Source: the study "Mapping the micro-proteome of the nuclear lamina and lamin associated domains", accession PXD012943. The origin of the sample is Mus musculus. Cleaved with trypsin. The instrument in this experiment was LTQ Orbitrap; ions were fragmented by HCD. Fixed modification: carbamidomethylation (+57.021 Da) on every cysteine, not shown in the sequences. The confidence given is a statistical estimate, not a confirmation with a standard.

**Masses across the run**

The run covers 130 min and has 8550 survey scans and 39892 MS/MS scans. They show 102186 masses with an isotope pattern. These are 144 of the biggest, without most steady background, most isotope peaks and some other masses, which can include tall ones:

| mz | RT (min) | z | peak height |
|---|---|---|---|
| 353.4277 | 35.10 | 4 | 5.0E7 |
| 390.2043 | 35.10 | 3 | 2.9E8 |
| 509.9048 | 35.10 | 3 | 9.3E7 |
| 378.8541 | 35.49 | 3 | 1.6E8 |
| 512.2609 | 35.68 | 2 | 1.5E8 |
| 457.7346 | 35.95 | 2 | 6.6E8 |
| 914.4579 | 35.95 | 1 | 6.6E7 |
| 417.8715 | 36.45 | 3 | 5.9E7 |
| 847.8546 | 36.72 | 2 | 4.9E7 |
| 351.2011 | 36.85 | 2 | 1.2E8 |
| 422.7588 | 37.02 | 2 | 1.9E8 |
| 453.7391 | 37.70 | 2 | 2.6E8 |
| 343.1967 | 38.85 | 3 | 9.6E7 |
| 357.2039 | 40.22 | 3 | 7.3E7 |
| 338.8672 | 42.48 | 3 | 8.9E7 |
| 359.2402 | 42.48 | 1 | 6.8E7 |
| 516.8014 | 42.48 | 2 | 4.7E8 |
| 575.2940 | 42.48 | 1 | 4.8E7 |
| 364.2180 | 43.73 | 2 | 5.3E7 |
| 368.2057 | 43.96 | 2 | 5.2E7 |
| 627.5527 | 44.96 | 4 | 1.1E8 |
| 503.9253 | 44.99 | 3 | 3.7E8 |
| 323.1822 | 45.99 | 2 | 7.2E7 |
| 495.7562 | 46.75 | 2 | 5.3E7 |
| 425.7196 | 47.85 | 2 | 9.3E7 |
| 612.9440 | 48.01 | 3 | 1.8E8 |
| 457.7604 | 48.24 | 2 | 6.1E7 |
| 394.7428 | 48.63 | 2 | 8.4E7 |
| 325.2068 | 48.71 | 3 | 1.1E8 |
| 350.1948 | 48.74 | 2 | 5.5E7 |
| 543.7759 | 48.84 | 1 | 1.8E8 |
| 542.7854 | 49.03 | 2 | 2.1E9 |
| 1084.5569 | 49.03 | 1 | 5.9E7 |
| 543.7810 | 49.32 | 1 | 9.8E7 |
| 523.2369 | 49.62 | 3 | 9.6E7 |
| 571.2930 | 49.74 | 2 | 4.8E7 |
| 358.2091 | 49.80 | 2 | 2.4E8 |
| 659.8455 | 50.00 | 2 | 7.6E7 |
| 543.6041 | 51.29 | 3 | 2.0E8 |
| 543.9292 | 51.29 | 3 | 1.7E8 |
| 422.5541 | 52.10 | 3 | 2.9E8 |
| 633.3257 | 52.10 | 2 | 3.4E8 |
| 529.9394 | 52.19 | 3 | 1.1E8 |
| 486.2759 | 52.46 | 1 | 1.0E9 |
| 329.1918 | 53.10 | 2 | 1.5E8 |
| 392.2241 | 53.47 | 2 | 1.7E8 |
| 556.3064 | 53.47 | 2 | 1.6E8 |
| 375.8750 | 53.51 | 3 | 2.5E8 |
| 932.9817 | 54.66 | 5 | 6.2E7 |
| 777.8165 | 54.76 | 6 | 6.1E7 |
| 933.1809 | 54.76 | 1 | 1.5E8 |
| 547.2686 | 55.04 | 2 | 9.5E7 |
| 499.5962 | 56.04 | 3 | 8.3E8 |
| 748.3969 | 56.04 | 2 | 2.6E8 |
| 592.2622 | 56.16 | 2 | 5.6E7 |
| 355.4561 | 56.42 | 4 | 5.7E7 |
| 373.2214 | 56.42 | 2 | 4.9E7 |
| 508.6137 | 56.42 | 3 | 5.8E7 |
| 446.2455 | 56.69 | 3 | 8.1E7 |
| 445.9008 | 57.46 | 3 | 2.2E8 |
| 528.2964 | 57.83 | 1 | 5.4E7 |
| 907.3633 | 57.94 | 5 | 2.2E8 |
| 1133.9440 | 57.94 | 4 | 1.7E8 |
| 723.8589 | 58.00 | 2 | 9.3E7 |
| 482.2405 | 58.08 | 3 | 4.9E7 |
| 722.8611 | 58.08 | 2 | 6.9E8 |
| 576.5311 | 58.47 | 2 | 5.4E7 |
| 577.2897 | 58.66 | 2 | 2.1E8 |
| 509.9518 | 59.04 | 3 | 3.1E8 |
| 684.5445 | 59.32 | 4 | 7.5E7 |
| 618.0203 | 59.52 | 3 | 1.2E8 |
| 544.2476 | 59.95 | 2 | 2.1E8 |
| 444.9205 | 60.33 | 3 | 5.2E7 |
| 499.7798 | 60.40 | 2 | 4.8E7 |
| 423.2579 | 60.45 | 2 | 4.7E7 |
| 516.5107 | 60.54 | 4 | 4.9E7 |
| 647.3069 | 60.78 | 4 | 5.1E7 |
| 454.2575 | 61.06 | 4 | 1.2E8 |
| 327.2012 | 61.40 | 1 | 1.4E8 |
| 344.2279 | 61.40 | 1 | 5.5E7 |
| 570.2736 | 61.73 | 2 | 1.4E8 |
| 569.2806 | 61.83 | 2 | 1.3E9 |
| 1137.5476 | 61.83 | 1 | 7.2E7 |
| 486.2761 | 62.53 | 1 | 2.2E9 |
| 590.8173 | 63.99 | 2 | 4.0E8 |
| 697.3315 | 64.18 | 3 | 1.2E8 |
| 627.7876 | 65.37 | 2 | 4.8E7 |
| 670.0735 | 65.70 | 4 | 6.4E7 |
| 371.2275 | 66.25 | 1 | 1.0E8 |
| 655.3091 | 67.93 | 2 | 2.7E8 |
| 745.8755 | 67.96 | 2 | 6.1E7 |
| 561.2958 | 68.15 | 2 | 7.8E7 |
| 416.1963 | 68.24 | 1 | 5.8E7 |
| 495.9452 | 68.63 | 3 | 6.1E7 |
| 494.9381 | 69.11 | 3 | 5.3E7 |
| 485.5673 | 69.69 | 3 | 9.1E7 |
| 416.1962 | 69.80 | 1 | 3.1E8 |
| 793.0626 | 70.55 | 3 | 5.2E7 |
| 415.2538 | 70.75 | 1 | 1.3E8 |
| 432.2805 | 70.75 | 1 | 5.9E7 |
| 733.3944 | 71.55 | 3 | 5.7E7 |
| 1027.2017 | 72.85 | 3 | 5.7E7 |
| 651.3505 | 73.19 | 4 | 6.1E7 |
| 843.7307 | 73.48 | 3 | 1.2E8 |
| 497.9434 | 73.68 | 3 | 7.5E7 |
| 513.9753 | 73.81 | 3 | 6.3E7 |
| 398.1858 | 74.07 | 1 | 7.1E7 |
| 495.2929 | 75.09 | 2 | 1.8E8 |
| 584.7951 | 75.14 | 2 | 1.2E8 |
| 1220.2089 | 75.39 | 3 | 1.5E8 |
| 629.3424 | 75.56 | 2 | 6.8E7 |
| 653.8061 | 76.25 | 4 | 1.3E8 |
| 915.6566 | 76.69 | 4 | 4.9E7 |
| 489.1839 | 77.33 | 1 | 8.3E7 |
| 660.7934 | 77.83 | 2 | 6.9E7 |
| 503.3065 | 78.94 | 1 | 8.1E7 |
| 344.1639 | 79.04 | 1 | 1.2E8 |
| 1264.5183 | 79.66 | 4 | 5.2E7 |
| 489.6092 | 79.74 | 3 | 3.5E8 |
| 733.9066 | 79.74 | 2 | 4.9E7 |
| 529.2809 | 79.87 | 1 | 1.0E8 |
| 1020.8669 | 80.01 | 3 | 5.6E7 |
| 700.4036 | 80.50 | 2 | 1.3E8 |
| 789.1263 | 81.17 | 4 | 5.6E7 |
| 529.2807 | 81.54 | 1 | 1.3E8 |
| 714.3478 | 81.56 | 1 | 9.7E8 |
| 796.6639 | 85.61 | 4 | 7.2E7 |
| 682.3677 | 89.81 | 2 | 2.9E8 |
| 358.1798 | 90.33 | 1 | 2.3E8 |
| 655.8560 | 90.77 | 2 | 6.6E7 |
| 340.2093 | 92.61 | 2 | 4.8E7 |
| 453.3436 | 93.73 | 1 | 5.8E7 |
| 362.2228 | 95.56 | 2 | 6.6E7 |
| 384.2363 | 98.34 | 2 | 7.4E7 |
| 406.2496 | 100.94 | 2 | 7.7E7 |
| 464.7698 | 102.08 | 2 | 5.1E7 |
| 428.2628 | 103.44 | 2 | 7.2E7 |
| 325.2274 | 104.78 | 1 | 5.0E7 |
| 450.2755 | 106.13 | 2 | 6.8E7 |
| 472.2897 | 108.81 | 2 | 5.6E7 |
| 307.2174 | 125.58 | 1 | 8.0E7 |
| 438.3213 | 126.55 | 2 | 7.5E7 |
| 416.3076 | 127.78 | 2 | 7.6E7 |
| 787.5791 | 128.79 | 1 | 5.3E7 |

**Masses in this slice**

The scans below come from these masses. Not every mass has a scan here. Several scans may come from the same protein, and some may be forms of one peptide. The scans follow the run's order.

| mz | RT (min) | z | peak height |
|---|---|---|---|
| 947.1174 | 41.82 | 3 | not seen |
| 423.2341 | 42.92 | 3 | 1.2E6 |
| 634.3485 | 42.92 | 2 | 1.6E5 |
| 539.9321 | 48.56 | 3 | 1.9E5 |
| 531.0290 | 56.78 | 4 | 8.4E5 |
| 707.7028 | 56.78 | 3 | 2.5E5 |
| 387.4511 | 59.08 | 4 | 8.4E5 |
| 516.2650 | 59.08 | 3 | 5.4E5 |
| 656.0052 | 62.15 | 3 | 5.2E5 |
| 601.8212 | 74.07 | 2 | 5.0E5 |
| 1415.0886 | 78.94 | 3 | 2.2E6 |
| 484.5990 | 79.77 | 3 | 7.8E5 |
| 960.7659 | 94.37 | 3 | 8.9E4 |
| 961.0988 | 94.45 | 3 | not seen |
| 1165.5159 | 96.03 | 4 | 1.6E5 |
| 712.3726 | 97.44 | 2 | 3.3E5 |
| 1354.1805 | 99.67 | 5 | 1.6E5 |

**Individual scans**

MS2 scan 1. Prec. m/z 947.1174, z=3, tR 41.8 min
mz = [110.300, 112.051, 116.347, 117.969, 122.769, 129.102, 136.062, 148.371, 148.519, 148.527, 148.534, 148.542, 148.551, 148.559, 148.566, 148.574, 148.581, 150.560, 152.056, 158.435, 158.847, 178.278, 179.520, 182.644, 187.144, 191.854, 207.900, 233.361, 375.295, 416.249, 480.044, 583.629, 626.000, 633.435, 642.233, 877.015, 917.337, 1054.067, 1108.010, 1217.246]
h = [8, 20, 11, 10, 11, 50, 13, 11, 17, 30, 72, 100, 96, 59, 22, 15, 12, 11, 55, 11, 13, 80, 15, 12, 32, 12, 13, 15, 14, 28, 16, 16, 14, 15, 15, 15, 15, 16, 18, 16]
Peak identities: none made
ID: no peptide assigned

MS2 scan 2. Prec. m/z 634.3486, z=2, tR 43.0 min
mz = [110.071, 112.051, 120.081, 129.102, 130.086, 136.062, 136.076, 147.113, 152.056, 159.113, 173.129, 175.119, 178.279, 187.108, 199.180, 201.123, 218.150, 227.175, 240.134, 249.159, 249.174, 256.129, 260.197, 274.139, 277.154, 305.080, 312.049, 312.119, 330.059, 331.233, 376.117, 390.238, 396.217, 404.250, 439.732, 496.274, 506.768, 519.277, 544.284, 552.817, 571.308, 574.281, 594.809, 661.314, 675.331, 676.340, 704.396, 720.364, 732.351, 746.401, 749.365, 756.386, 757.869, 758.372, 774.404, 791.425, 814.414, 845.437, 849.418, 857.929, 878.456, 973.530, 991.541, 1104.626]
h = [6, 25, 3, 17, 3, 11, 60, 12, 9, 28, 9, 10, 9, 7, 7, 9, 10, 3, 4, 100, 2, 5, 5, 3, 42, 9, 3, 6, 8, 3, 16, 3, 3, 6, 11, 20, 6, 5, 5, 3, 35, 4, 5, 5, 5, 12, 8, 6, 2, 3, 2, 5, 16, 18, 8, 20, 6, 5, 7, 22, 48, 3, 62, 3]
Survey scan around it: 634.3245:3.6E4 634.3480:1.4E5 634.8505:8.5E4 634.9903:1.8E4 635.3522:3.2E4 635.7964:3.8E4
Peak identities: 249.16 (a2), 991.54 (y10), 136.08 (imm. Y), 878.46 (y9), 277.15 (b2), 159.11 (internal SV-28), 496.27 (y10^2), 791.43 (y8), 129.10 (y1-18), 147.11 (y1), 439.73 (y9^2), 218.15 (y2), 201.12 (y2-17), 774.40 (y8-17), 704.40 (y7), 199.18 (internal IL-28), 187.11 (internal SV), 404.25 (y4), 519.28 (y5), 396.22 (y8^2), 552.82 (y11^2), 130.09 (y1-17), 227.18 (internal IL), 390.24 (b3), 973.53 (y10-18), 1104.63 (y11)
ID: YILSSGKDSVAK
Estimated confidence: near certain
From: Cleavage stimulation factor subunit 1 (Cstf1, Q99LC2)

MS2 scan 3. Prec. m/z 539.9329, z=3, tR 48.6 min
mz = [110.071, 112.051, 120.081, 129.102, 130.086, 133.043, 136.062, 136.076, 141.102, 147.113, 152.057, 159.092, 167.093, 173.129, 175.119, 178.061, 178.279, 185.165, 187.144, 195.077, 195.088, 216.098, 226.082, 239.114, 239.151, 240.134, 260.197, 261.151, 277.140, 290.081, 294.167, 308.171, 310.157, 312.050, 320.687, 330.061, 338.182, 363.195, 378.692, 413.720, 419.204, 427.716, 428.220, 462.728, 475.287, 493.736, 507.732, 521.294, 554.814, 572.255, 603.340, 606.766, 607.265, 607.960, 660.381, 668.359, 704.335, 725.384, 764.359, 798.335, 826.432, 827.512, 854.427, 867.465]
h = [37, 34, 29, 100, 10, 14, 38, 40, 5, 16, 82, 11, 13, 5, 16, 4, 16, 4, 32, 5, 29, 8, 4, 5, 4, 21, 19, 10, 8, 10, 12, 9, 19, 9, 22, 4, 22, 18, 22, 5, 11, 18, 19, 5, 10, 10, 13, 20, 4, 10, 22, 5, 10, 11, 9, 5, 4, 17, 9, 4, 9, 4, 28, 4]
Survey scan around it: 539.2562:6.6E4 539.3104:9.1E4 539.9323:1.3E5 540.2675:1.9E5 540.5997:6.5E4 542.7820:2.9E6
Peak identities: 110.07 (imm. H), 120.08 (imm. F), 854.43 (b7), 521.29 (b4), 260.20 (y2), 428.22 (b7^2 M+1), 427.72 (b7^2), 363.20 (b6^2), 725.38 (b6), 133.04 (imm. C(cam)), 507.73 (b8^2), 294.17 (b2), 419.20 (b7-17^2), 261.15 (b4^2), 572.26 (b9^2), 475.29 (y4), 764.36 (y6), 826.43 (a7), 277.14 (b2-17), 606.77 (b10-18^2), 668.36 (b5)
ID: HRLNFGECESQKL
Estimated confidence: near certain
From: Activity-dependent neuroprotector homeobox protein 2 (Adnp2, Q8CHC8)

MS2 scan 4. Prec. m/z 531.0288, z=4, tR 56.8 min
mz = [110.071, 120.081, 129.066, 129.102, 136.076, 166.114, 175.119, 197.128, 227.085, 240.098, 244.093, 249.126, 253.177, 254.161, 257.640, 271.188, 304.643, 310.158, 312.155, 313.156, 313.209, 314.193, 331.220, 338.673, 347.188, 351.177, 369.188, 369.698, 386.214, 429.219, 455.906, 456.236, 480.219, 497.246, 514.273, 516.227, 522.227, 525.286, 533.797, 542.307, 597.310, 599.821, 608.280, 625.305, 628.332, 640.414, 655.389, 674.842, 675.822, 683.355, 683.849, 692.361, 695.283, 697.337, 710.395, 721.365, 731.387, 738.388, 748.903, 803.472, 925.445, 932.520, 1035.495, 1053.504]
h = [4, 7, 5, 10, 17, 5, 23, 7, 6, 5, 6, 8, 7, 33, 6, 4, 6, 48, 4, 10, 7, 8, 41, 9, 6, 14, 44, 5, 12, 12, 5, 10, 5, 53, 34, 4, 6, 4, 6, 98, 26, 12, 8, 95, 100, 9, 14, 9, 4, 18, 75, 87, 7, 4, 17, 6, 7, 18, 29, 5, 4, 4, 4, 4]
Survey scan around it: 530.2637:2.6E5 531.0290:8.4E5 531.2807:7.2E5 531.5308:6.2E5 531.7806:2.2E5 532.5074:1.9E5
Peak identities: 628.33 (y9^2), 542.31 (y7^2), 625.31 (b5), 692.36 (y10^2), 683.85 (y10-17^2), 497.25 (b4), 369.19 (b3), 331.22 (y2), 254.16 (b2), 748.90 (y11^2), 597.31 (a5), 175.12 (y1), 683.36 (y10-18^2), 738.39 (b6), 710.40 (a6), 351.18 (b3-18), 655.39 (y5-17), 599.82 (y8^2), 429.22 (y3-17), 313.16 (b5^2), 249.13 (b4^2), 608.28 (b5-17), 314.19 (y2-17), 313.21 (y2-18), 721.37 (b6-17), 244.09 (internal DQ), 533.80 (y7-17^2), 304.64 (b5-17^2), 166.11 (y2^2), 369.70 (b6^2), 480.22 (b4-17), 525.29 (internal GK[Biotin]L)
ID: RPDQQLQGDGK[Biotin]LIDRR
Estimated confidence: very likely
From: SERPINE1 mRNA-binding protein 1 (Serbp1, Q9CY58)

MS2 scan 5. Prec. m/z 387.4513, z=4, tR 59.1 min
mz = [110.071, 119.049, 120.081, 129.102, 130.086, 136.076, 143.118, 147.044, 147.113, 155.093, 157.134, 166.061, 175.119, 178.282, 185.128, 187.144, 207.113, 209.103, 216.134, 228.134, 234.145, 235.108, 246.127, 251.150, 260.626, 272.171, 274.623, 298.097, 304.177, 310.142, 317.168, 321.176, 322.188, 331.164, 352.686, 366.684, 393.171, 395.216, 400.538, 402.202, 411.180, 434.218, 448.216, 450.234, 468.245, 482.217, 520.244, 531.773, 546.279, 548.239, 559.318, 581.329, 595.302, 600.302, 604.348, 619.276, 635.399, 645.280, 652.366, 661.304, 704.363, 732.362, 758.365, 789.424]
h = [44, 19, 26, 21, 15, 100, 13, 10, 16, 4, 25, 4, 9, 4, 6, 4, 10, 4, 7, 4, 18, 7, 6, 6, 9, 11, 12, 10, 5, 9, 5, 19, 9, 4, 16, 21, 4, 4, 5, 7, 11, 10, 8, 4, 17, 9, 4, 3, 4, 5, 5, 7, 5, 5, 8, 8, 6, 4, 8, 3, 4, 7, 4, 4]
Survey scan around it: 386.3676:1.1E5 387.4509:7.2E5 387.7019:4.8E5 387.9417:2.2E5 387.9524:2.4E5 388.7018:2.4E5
Peak identities: 136.08 (imm. Y), 110.07 (imm. H), 120.08 (imm. F), 157.13 (internal AI-28), 129.10 (y1-18), 321.18 (y3), 234.15 (y2), 468.25 (y4), 147.11 (y1), 130.09 (y1-17), 411.18 (internal IHC), 298.10 (internal HC), 207.11 (a2), 482.22 (internal AIHC), 322.19 (internal AIH), 652.37 (y6), 448.22 (b7^2), 235.11 (b2), 216.13 (y2-18), 581.33 (y5), 251.15 (internal IH), 185.13 (internal AI), 548.24 (internal HCIH), 400.54 (y10^3), 600.30 (y10^2), 789.42 (y7), 395.22 (y7^2), 645.28 (b5), 450.23 (y4-18), 758.37 (b6), 209.10 (internal HA), 531.77 (y9^2)
ID: YAIHCIHAIFSSK
Estimated confidence: near certain
From: Sister chromatid cohesion protein PDS5 homolog B (Pds5b, Q4VA53)

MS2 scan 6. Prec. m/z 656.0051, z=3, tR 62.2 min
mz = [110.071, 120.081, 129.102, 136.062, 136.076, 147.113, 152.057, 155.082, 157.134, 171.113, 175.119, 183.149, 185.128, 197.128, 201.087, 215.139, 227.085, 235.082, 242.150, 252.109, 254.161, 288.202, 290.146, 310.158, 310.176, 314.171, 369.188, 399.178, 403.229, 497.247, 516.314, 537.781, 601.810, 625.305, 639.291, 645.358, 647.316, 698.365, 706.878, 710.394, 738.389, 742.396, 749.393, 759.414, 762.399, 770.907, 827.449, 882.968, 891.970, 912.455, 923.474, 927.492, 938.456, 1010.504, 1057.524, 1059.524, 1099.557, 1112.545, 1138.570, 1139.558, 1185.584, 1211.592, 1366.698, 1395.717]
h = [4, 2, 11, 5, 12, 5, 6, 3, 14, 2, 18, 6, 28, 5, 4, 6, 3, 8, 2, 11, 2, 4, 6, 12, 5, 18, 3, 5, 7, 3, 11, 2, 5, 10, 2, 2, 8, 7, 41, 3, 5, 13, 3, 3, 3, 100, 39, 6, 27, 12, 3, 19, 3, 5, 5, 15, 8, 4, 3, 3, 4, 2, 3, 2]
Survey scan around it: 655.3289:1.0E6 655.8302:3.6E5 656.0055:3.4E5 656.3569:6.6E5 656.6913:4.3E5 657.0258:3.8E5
Peak identities: 175.12 (y1), 516.31 (y4), 625.31 (b5), 1099.56 (y8), 403.23 (y3), 290.15 (y2), 738.39 (b6), 923.47 (b8), 497.25 (b4), 369.19 (b3), 710.39 (a6), 254.16 (b2)
ID: RPDQQLQGDGK[Biotin]LIDR picked at isotope +1
Estimated confidence: very likely
From: SERPINE1 mRNA-binding protein 1 (Serbp1, Q9CY58)

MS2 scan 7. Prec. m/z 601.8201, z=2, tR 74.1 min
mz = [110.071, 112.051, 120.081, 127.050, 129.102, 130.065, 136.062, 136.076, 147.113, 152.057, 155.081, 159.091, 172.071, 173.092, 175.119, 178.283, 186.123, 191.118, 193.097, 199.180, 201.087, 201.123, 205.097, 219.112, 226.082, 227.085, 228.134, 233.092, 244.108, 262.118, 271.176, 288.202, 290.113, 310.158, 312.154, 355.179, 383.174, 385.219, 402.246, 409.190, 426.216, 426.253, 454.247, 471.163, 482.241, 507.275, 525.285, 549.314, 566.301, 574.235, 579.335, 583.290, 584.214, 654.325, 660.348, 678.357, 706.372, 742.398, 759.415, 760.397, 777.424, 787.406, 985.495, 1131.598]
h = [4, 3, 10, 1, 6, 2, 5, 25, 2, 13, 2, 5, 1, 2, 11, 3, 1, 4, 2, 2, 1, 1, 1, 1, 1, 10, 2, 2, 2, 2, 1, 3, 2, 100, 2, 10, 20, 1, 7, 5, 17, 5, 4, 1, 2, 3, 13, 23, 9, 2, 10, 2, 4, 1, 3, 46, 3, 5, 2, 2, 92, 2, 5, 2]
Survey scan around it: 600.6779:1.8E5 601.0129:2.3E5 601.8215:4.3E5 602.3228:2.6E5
Peak identities: 777.42 (y6), 678.36 (y5), 549.31 (y4), 426.22 (b2), 525.29 (b3), 175.12 (y1), 120.08 (imm. F), 566.30 (y7^2), 402.25 (y3), 426.25 (internal K[Biotin]V-28), 409.19 (b2-17), 454.25 (internal K[Biotin]V), 288.20 (y2), 660.35 (y5-18), 507.28 (b3-18), 262.12 (internal FN), 760.40 (y6-17), 228.13 (internal NI), 759.42 (y6-18), 583.29 (internal K[Biotin]VE), 1131.60 (y7), 385.22 (y3-17), 271.18 (y2-17), 654.33 (b4)
ID: AK[Biotin]VEFNIR
Estimated confidence: very likely
From: SERPINE1 mRNA-binding protein 1 (Serbp1, Q9CY58)

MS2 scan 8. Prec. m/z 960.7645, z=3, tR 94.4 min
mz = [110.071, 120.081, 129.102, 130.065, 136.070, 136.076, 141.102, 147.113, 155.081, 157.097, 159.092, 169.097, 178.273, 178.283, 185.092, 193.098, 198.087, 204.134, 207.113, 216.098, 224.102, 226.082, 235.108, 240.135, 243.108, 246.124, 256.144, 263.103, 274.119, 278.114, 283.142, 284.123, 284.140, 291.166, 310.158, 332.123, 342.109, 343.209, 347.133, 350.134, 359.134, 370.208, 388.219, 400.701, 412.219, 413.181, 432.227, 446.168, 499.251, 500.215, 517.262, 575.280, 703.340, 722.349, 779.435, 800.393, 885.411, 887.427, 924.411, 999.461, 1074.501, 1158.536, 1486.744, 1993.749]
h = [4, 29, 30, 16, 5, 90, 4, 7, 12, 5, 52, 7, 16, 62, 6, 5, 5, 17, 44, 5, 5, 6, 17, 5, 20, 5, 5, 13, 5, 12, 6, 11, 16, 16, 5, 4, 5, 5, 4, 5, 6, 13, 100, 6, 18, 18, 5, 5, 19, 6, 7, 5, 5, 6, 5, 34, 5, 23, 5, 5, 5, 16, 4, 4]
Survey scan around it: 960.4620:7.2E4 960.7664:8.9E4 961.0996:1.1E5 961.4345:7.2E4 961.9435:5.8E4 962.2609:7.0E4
Peak identities: 388.22 (y4), 136.08 (imm. Y), 159.09 (imm. W), 207.11 (a2), 800.39 (y7), 129.10 (y1-18), 120.08 (imm. F), 887.43 (y8), 499.25 (y5-18), 413.18 (internal PWE), 412.22 (internal PGEK), 235.11 (b2), 204.13 (y2), 284.14 (internal PW), 291.17 (y3), 1158.54 (y11), 263.10 (internal FD), 370.21 (y4-18), 278.11 (internal YN), 155.08 (internal PG), 284.12 (internal PGE), 517.26 (y5), 147.11 (y1), 722.35 (internal PGEKYF), 185.09 (internal SP), 359.13 (internal WGD), 400.70 (y7^2), 500.22 (internal SPWE), 216.10 (internal NT), 350.13 (b3), 575.28 (internal PGEKY), 446.17 (internal SWGD), 256.14 (internal PW-28), 198.09 (internal NT-18), 924.41 (b8), 274.12 (internal SW), 703.34 (y6), 246.12 (internal SW-28), 157.10 (internal SP-28), 332.12 (b3-18)
ID: SFDPGEKYFYNTSWGDVSPWEPSGK
Estimated confidence: near certain
From: Activity-dependent neuroprotector homeobox protein 2 (Adnp2, Q8CHC8)

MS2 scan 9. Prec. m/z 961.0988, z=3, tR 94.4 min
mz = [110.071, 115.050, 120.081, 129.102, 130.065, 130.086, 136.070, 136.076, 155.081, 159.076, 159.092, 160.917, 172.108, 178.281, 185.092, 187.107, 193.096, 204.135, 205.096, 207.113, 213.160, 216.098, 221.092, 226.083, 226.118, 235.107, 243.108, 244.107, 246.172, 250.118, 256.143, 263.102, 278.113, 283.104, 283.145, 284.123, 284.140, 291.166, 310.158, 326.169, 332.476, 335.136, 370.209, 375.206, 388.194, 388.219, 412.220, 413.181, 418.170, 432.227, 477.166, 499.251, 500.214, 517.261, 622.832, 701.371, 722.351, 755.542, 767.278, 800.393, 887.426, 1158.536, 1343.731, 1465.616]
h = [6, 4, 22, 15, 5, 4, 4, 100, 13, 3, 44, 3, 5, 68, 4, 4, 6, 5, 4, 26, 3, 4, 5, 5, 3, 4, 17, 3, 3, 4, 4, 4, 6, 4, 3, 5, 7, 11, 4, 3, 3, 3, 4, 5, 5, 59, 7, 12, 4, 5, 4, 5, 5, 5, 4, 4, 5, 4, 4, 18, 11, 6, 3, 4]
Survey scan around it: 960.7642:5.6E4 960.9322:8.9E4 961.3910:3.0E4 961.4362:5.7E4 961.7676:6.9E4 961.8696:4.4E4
Peak identities: 136.08 (imm. Y), 388.22 (y4), 159.09 (imm. W), 207.11 (a2), 120.08 (imm. F), 800.39 (y7), 129.10 (y1-18), 155.08 (internal PG), 413.18 (internal PWE), 291.17 (y3), 887.43 (y8), 412.22 (internal PGEK), 284.14 (internal PW), 1158.54 (y11), 278.11 (internal YN), 204.14 (y2), 284.12 (internal PGE), 499.25 (y5-18), 517.26 (y5), 722.35 (internal PGEKYF), 500.21 (internal SPWE), 235.11 (b2), 185.09 (internal SP), 216.10 (internal NT), 370.21 (y4-18), 263.10 (internal FD), 256.14 (internal PW-28), 130.09 (y1-17), 250.12 (internal YN-28), 187.11 (y2-17), 244.11 (internal WG)
ID: SFDPGEKYFYNTSWGDVSPWEPSGK picked at isotope +1
Estimated confidence: very likely
From: Activity-dependent neuroprotector homeobox protein 2 (Adnp2, Q8CHC8)

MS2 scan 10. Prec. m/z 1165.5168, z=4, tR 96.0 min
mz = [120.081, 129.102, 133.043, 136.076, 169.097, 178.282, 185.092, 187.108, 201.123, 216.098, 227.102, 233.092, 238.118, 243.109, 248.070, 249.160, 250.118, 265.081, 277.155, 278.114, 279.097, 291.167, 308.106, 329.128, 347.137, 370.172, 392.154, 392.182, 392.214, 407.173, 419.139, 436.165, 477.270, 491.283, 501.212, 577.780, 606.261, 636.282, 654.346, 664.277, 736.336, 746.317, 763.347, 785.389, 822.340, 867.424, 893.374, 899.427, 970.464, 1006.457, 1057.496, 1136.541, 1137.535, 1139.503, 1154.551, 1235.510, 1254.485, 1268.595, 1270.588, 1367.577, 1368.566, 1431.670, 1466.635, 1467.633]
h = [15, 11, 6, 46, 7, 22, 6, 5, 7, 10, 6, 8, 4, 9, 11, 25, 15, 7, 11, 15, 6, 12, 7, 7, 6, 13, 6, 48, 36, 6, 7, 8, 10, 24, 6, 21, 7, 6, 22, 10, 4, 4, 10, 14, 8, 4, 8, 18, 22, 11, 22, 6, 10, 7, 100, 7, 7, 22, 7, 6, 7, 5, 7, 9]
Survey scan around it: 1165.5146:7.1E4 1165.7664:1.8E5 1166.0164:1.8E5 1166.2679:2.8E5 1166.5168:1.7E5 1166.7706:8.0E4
Peak identities: 1154.55 (y11), 392.18 (b3), 136.08 (imm. Y), 392.21 (y4), 249.16 (a2), 491.28 (y5), 970.46 (y9), 654.35 (y6), 1057.50 (y10), 1268.60 (y12), 577.78 (y11^2), 899.43 (y8), 250.12 (internal NY-28), 120.08 (imm. F), 278.11 (internal NY), 785.39 (y7), 370.17 (internal NPSA), 291.17 (y3), 129.10 (y1-18), 248.07 (internal SC), 277.16 (b2), 664.28 (internal PSANMY), 1137.54 (y11-17), 216.10 (internal NT), 436.17 (internal FQC), 201.12 (internal VT), 329.13 (internal VSC-18), 606.26 (internal PQDQH), 169.10 (internal VS-18), 308.11 (internal CF), 501.21 (internal PSANM), 279.10 (internal YD), 133.04 (imm. C(cam)), 407.17 (internal CFV), 392.15 (internal NYN), 185.09 (internal PS), 1136.54 (y11-18), 347.14 (internal VSC), 187.11 (internal VS), 1431.67 (y13), 867.42 (b7)
ID: LYDINTFQCFVSCNPQDQHTDAICSVNYNPSANMYVTGSK
Estimated confidence: very likely
From: Cleavage stimulation factor subunit 1 (Cstf1, Q99LC2)

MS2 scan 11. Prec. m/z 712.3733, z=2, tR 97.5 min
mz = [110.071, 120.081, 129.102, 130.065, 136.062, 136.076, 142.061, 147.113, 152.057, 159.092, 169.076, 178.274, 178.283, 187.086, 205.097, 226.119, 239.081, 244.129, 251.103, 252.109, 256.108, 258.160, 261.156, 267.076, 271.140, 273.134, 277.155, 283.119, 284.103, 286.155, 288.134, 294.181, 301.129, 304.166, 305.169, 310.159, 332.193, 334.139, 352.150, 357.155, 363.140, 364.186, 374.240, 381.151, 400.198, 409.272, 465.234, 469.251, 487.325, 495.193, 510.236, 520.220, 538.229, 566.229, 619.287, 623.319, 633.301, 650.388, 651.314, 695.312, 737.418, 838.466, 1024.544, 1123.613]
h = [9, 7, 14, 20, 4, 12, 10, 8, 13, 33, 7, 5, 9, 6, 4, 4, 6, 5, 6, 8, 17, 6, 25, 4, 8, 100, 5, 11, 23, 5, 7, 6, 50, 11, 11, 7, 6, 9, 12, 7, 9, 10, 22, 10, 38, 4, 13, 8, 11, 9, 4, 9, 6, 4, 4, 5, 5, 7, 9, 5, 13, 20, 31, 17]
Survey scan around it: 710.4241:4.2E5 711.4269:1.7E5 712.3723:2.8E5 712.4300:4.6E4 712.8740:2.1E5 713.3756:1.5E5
Peak identities: 273.13 (a2), 301.13 (b2), 400.20 (b3), 159.09 (imm. W), 1024.54 (y8), 261.16 (y2), 284.10 (b2-17), 374.24 (y3), 838.47 (y7), 1123.61 (y9), 129.10 (y1-18), 737.42 (y6), 465.23 (internal TSYI), 136.08 (imm. Y), 352.15 (internal TSY), 487.33 (y4), 283.12 (b2-18), 364.19 (internal SYI), 334.14 (internal TSY-18), 147.11 (y1), 650.39 (y5), 288.13 (internal WT), 258.16 (internal WV-28), 538.23 (internal WTSY), 251.10 (internal SY), 286.16 (internal WV), 277.16 (internal YI), 244.13 (y2-17)
ID: NWVWTSYIINK
Estimated confidence: near certain
From: General transcription factor 3C polypeptide 1 (Gtf3c1, Q8K284)

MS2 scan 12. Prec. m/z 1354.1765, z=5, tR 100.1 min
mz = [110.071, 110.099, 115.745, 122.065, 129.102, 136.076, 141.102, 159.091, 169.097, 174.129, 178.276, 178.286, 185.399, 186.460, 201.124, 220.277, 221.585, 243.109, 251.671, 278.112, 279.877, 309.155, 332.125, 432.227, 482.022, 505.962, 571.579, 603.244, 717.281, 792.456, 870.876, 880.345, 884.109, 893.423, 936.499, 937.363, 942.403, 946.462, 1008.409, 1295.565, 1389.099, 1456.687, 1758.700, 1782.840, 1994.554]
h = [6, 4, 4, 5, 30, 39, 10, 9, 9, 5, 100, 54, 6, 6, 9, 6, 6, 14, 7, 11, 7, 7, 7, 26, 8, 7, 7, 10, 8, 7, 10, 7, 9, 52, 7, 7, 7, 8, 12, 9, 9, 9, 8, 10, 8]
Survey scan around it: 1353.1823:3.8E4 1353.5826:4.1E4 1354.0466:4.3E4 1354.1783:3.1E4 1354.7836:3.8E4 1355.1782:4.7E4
Peak identities: none made
ID: no peptide assigned

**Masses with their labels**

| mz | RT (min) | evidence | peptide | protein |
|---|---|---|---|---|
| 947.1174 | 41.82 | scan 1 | unknown | - |
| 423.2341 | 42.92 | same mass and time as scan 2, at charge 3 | YILSSGKDSVAK | Cstf1 |
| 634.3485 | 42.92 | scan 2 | YILSSGKDSVAK | Cstf1 |
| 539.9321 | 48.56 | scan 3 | HRLNFGECESQKL | Adnp2 |
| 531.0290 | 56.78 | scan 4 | RPDQQLQGDGK[Biotin]LIDRR | Serbp1 |
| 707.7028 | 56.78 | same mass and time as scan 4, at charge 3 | RPDQQLQGDGK[Biotin]LIDRR | Serbp1 |
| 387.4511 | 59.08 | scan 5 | YAIHCIHAIFSSK | Pds5b |
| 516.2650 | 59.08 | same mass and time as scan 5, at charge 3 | YAIHCIHAIFSSK | Pds5b |
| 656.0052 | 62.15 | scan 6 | RPDQQLQGDGK[Biotin]LIDR picked at isotope +1 | Serbp1 |
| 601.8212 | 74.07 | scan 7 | AK[Biotin]VEFNIR | Serbp1 |
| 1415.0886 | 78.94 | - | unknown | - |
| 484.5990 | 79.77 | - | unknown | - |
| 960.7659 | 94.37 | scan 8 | SFDPGEKYFYNTSWGDVSPWEPSGK | Adnp2 |
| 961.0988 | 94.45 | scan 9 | SFDPGEKYFYNTSWGDVSPWEPSGK picked at isotope +1 | Adnp2 |
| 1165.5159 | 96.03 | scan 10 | LYDINTFQCFVSCNPQDQHTDAICSVNYNPSANMYVTGSK | Cstf1 |
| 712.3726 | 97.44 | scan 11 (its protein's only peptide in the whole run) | NWVWTSYIINK | Gtf3c1 (rests on one peptide) |
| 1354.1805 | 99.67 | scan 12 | unknown | - |

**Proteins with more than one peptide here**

- Scans 2 and 10: 2 peptides of Cleavage stimulation factor subunit 1 (Cstf1, Q99LC2). These scans cover residues 243-282 and 320-331 of its 431 residues.
- Scans 3, 8 and 9: 2 peptides of Activity-dependent neuroprotector homeobox protein 2 (Adnp2, Q8CHC8). These scans cover residues 40-64 and 1153-1165 of its 1165 residues.
- Scans 4, 6 and 7: 3 peptides of SERPINE1 mRNA-binding protein 1 (Serbp1, Q9CY58). These scans cover residues 112-127 and 301-308 of its 407 residues.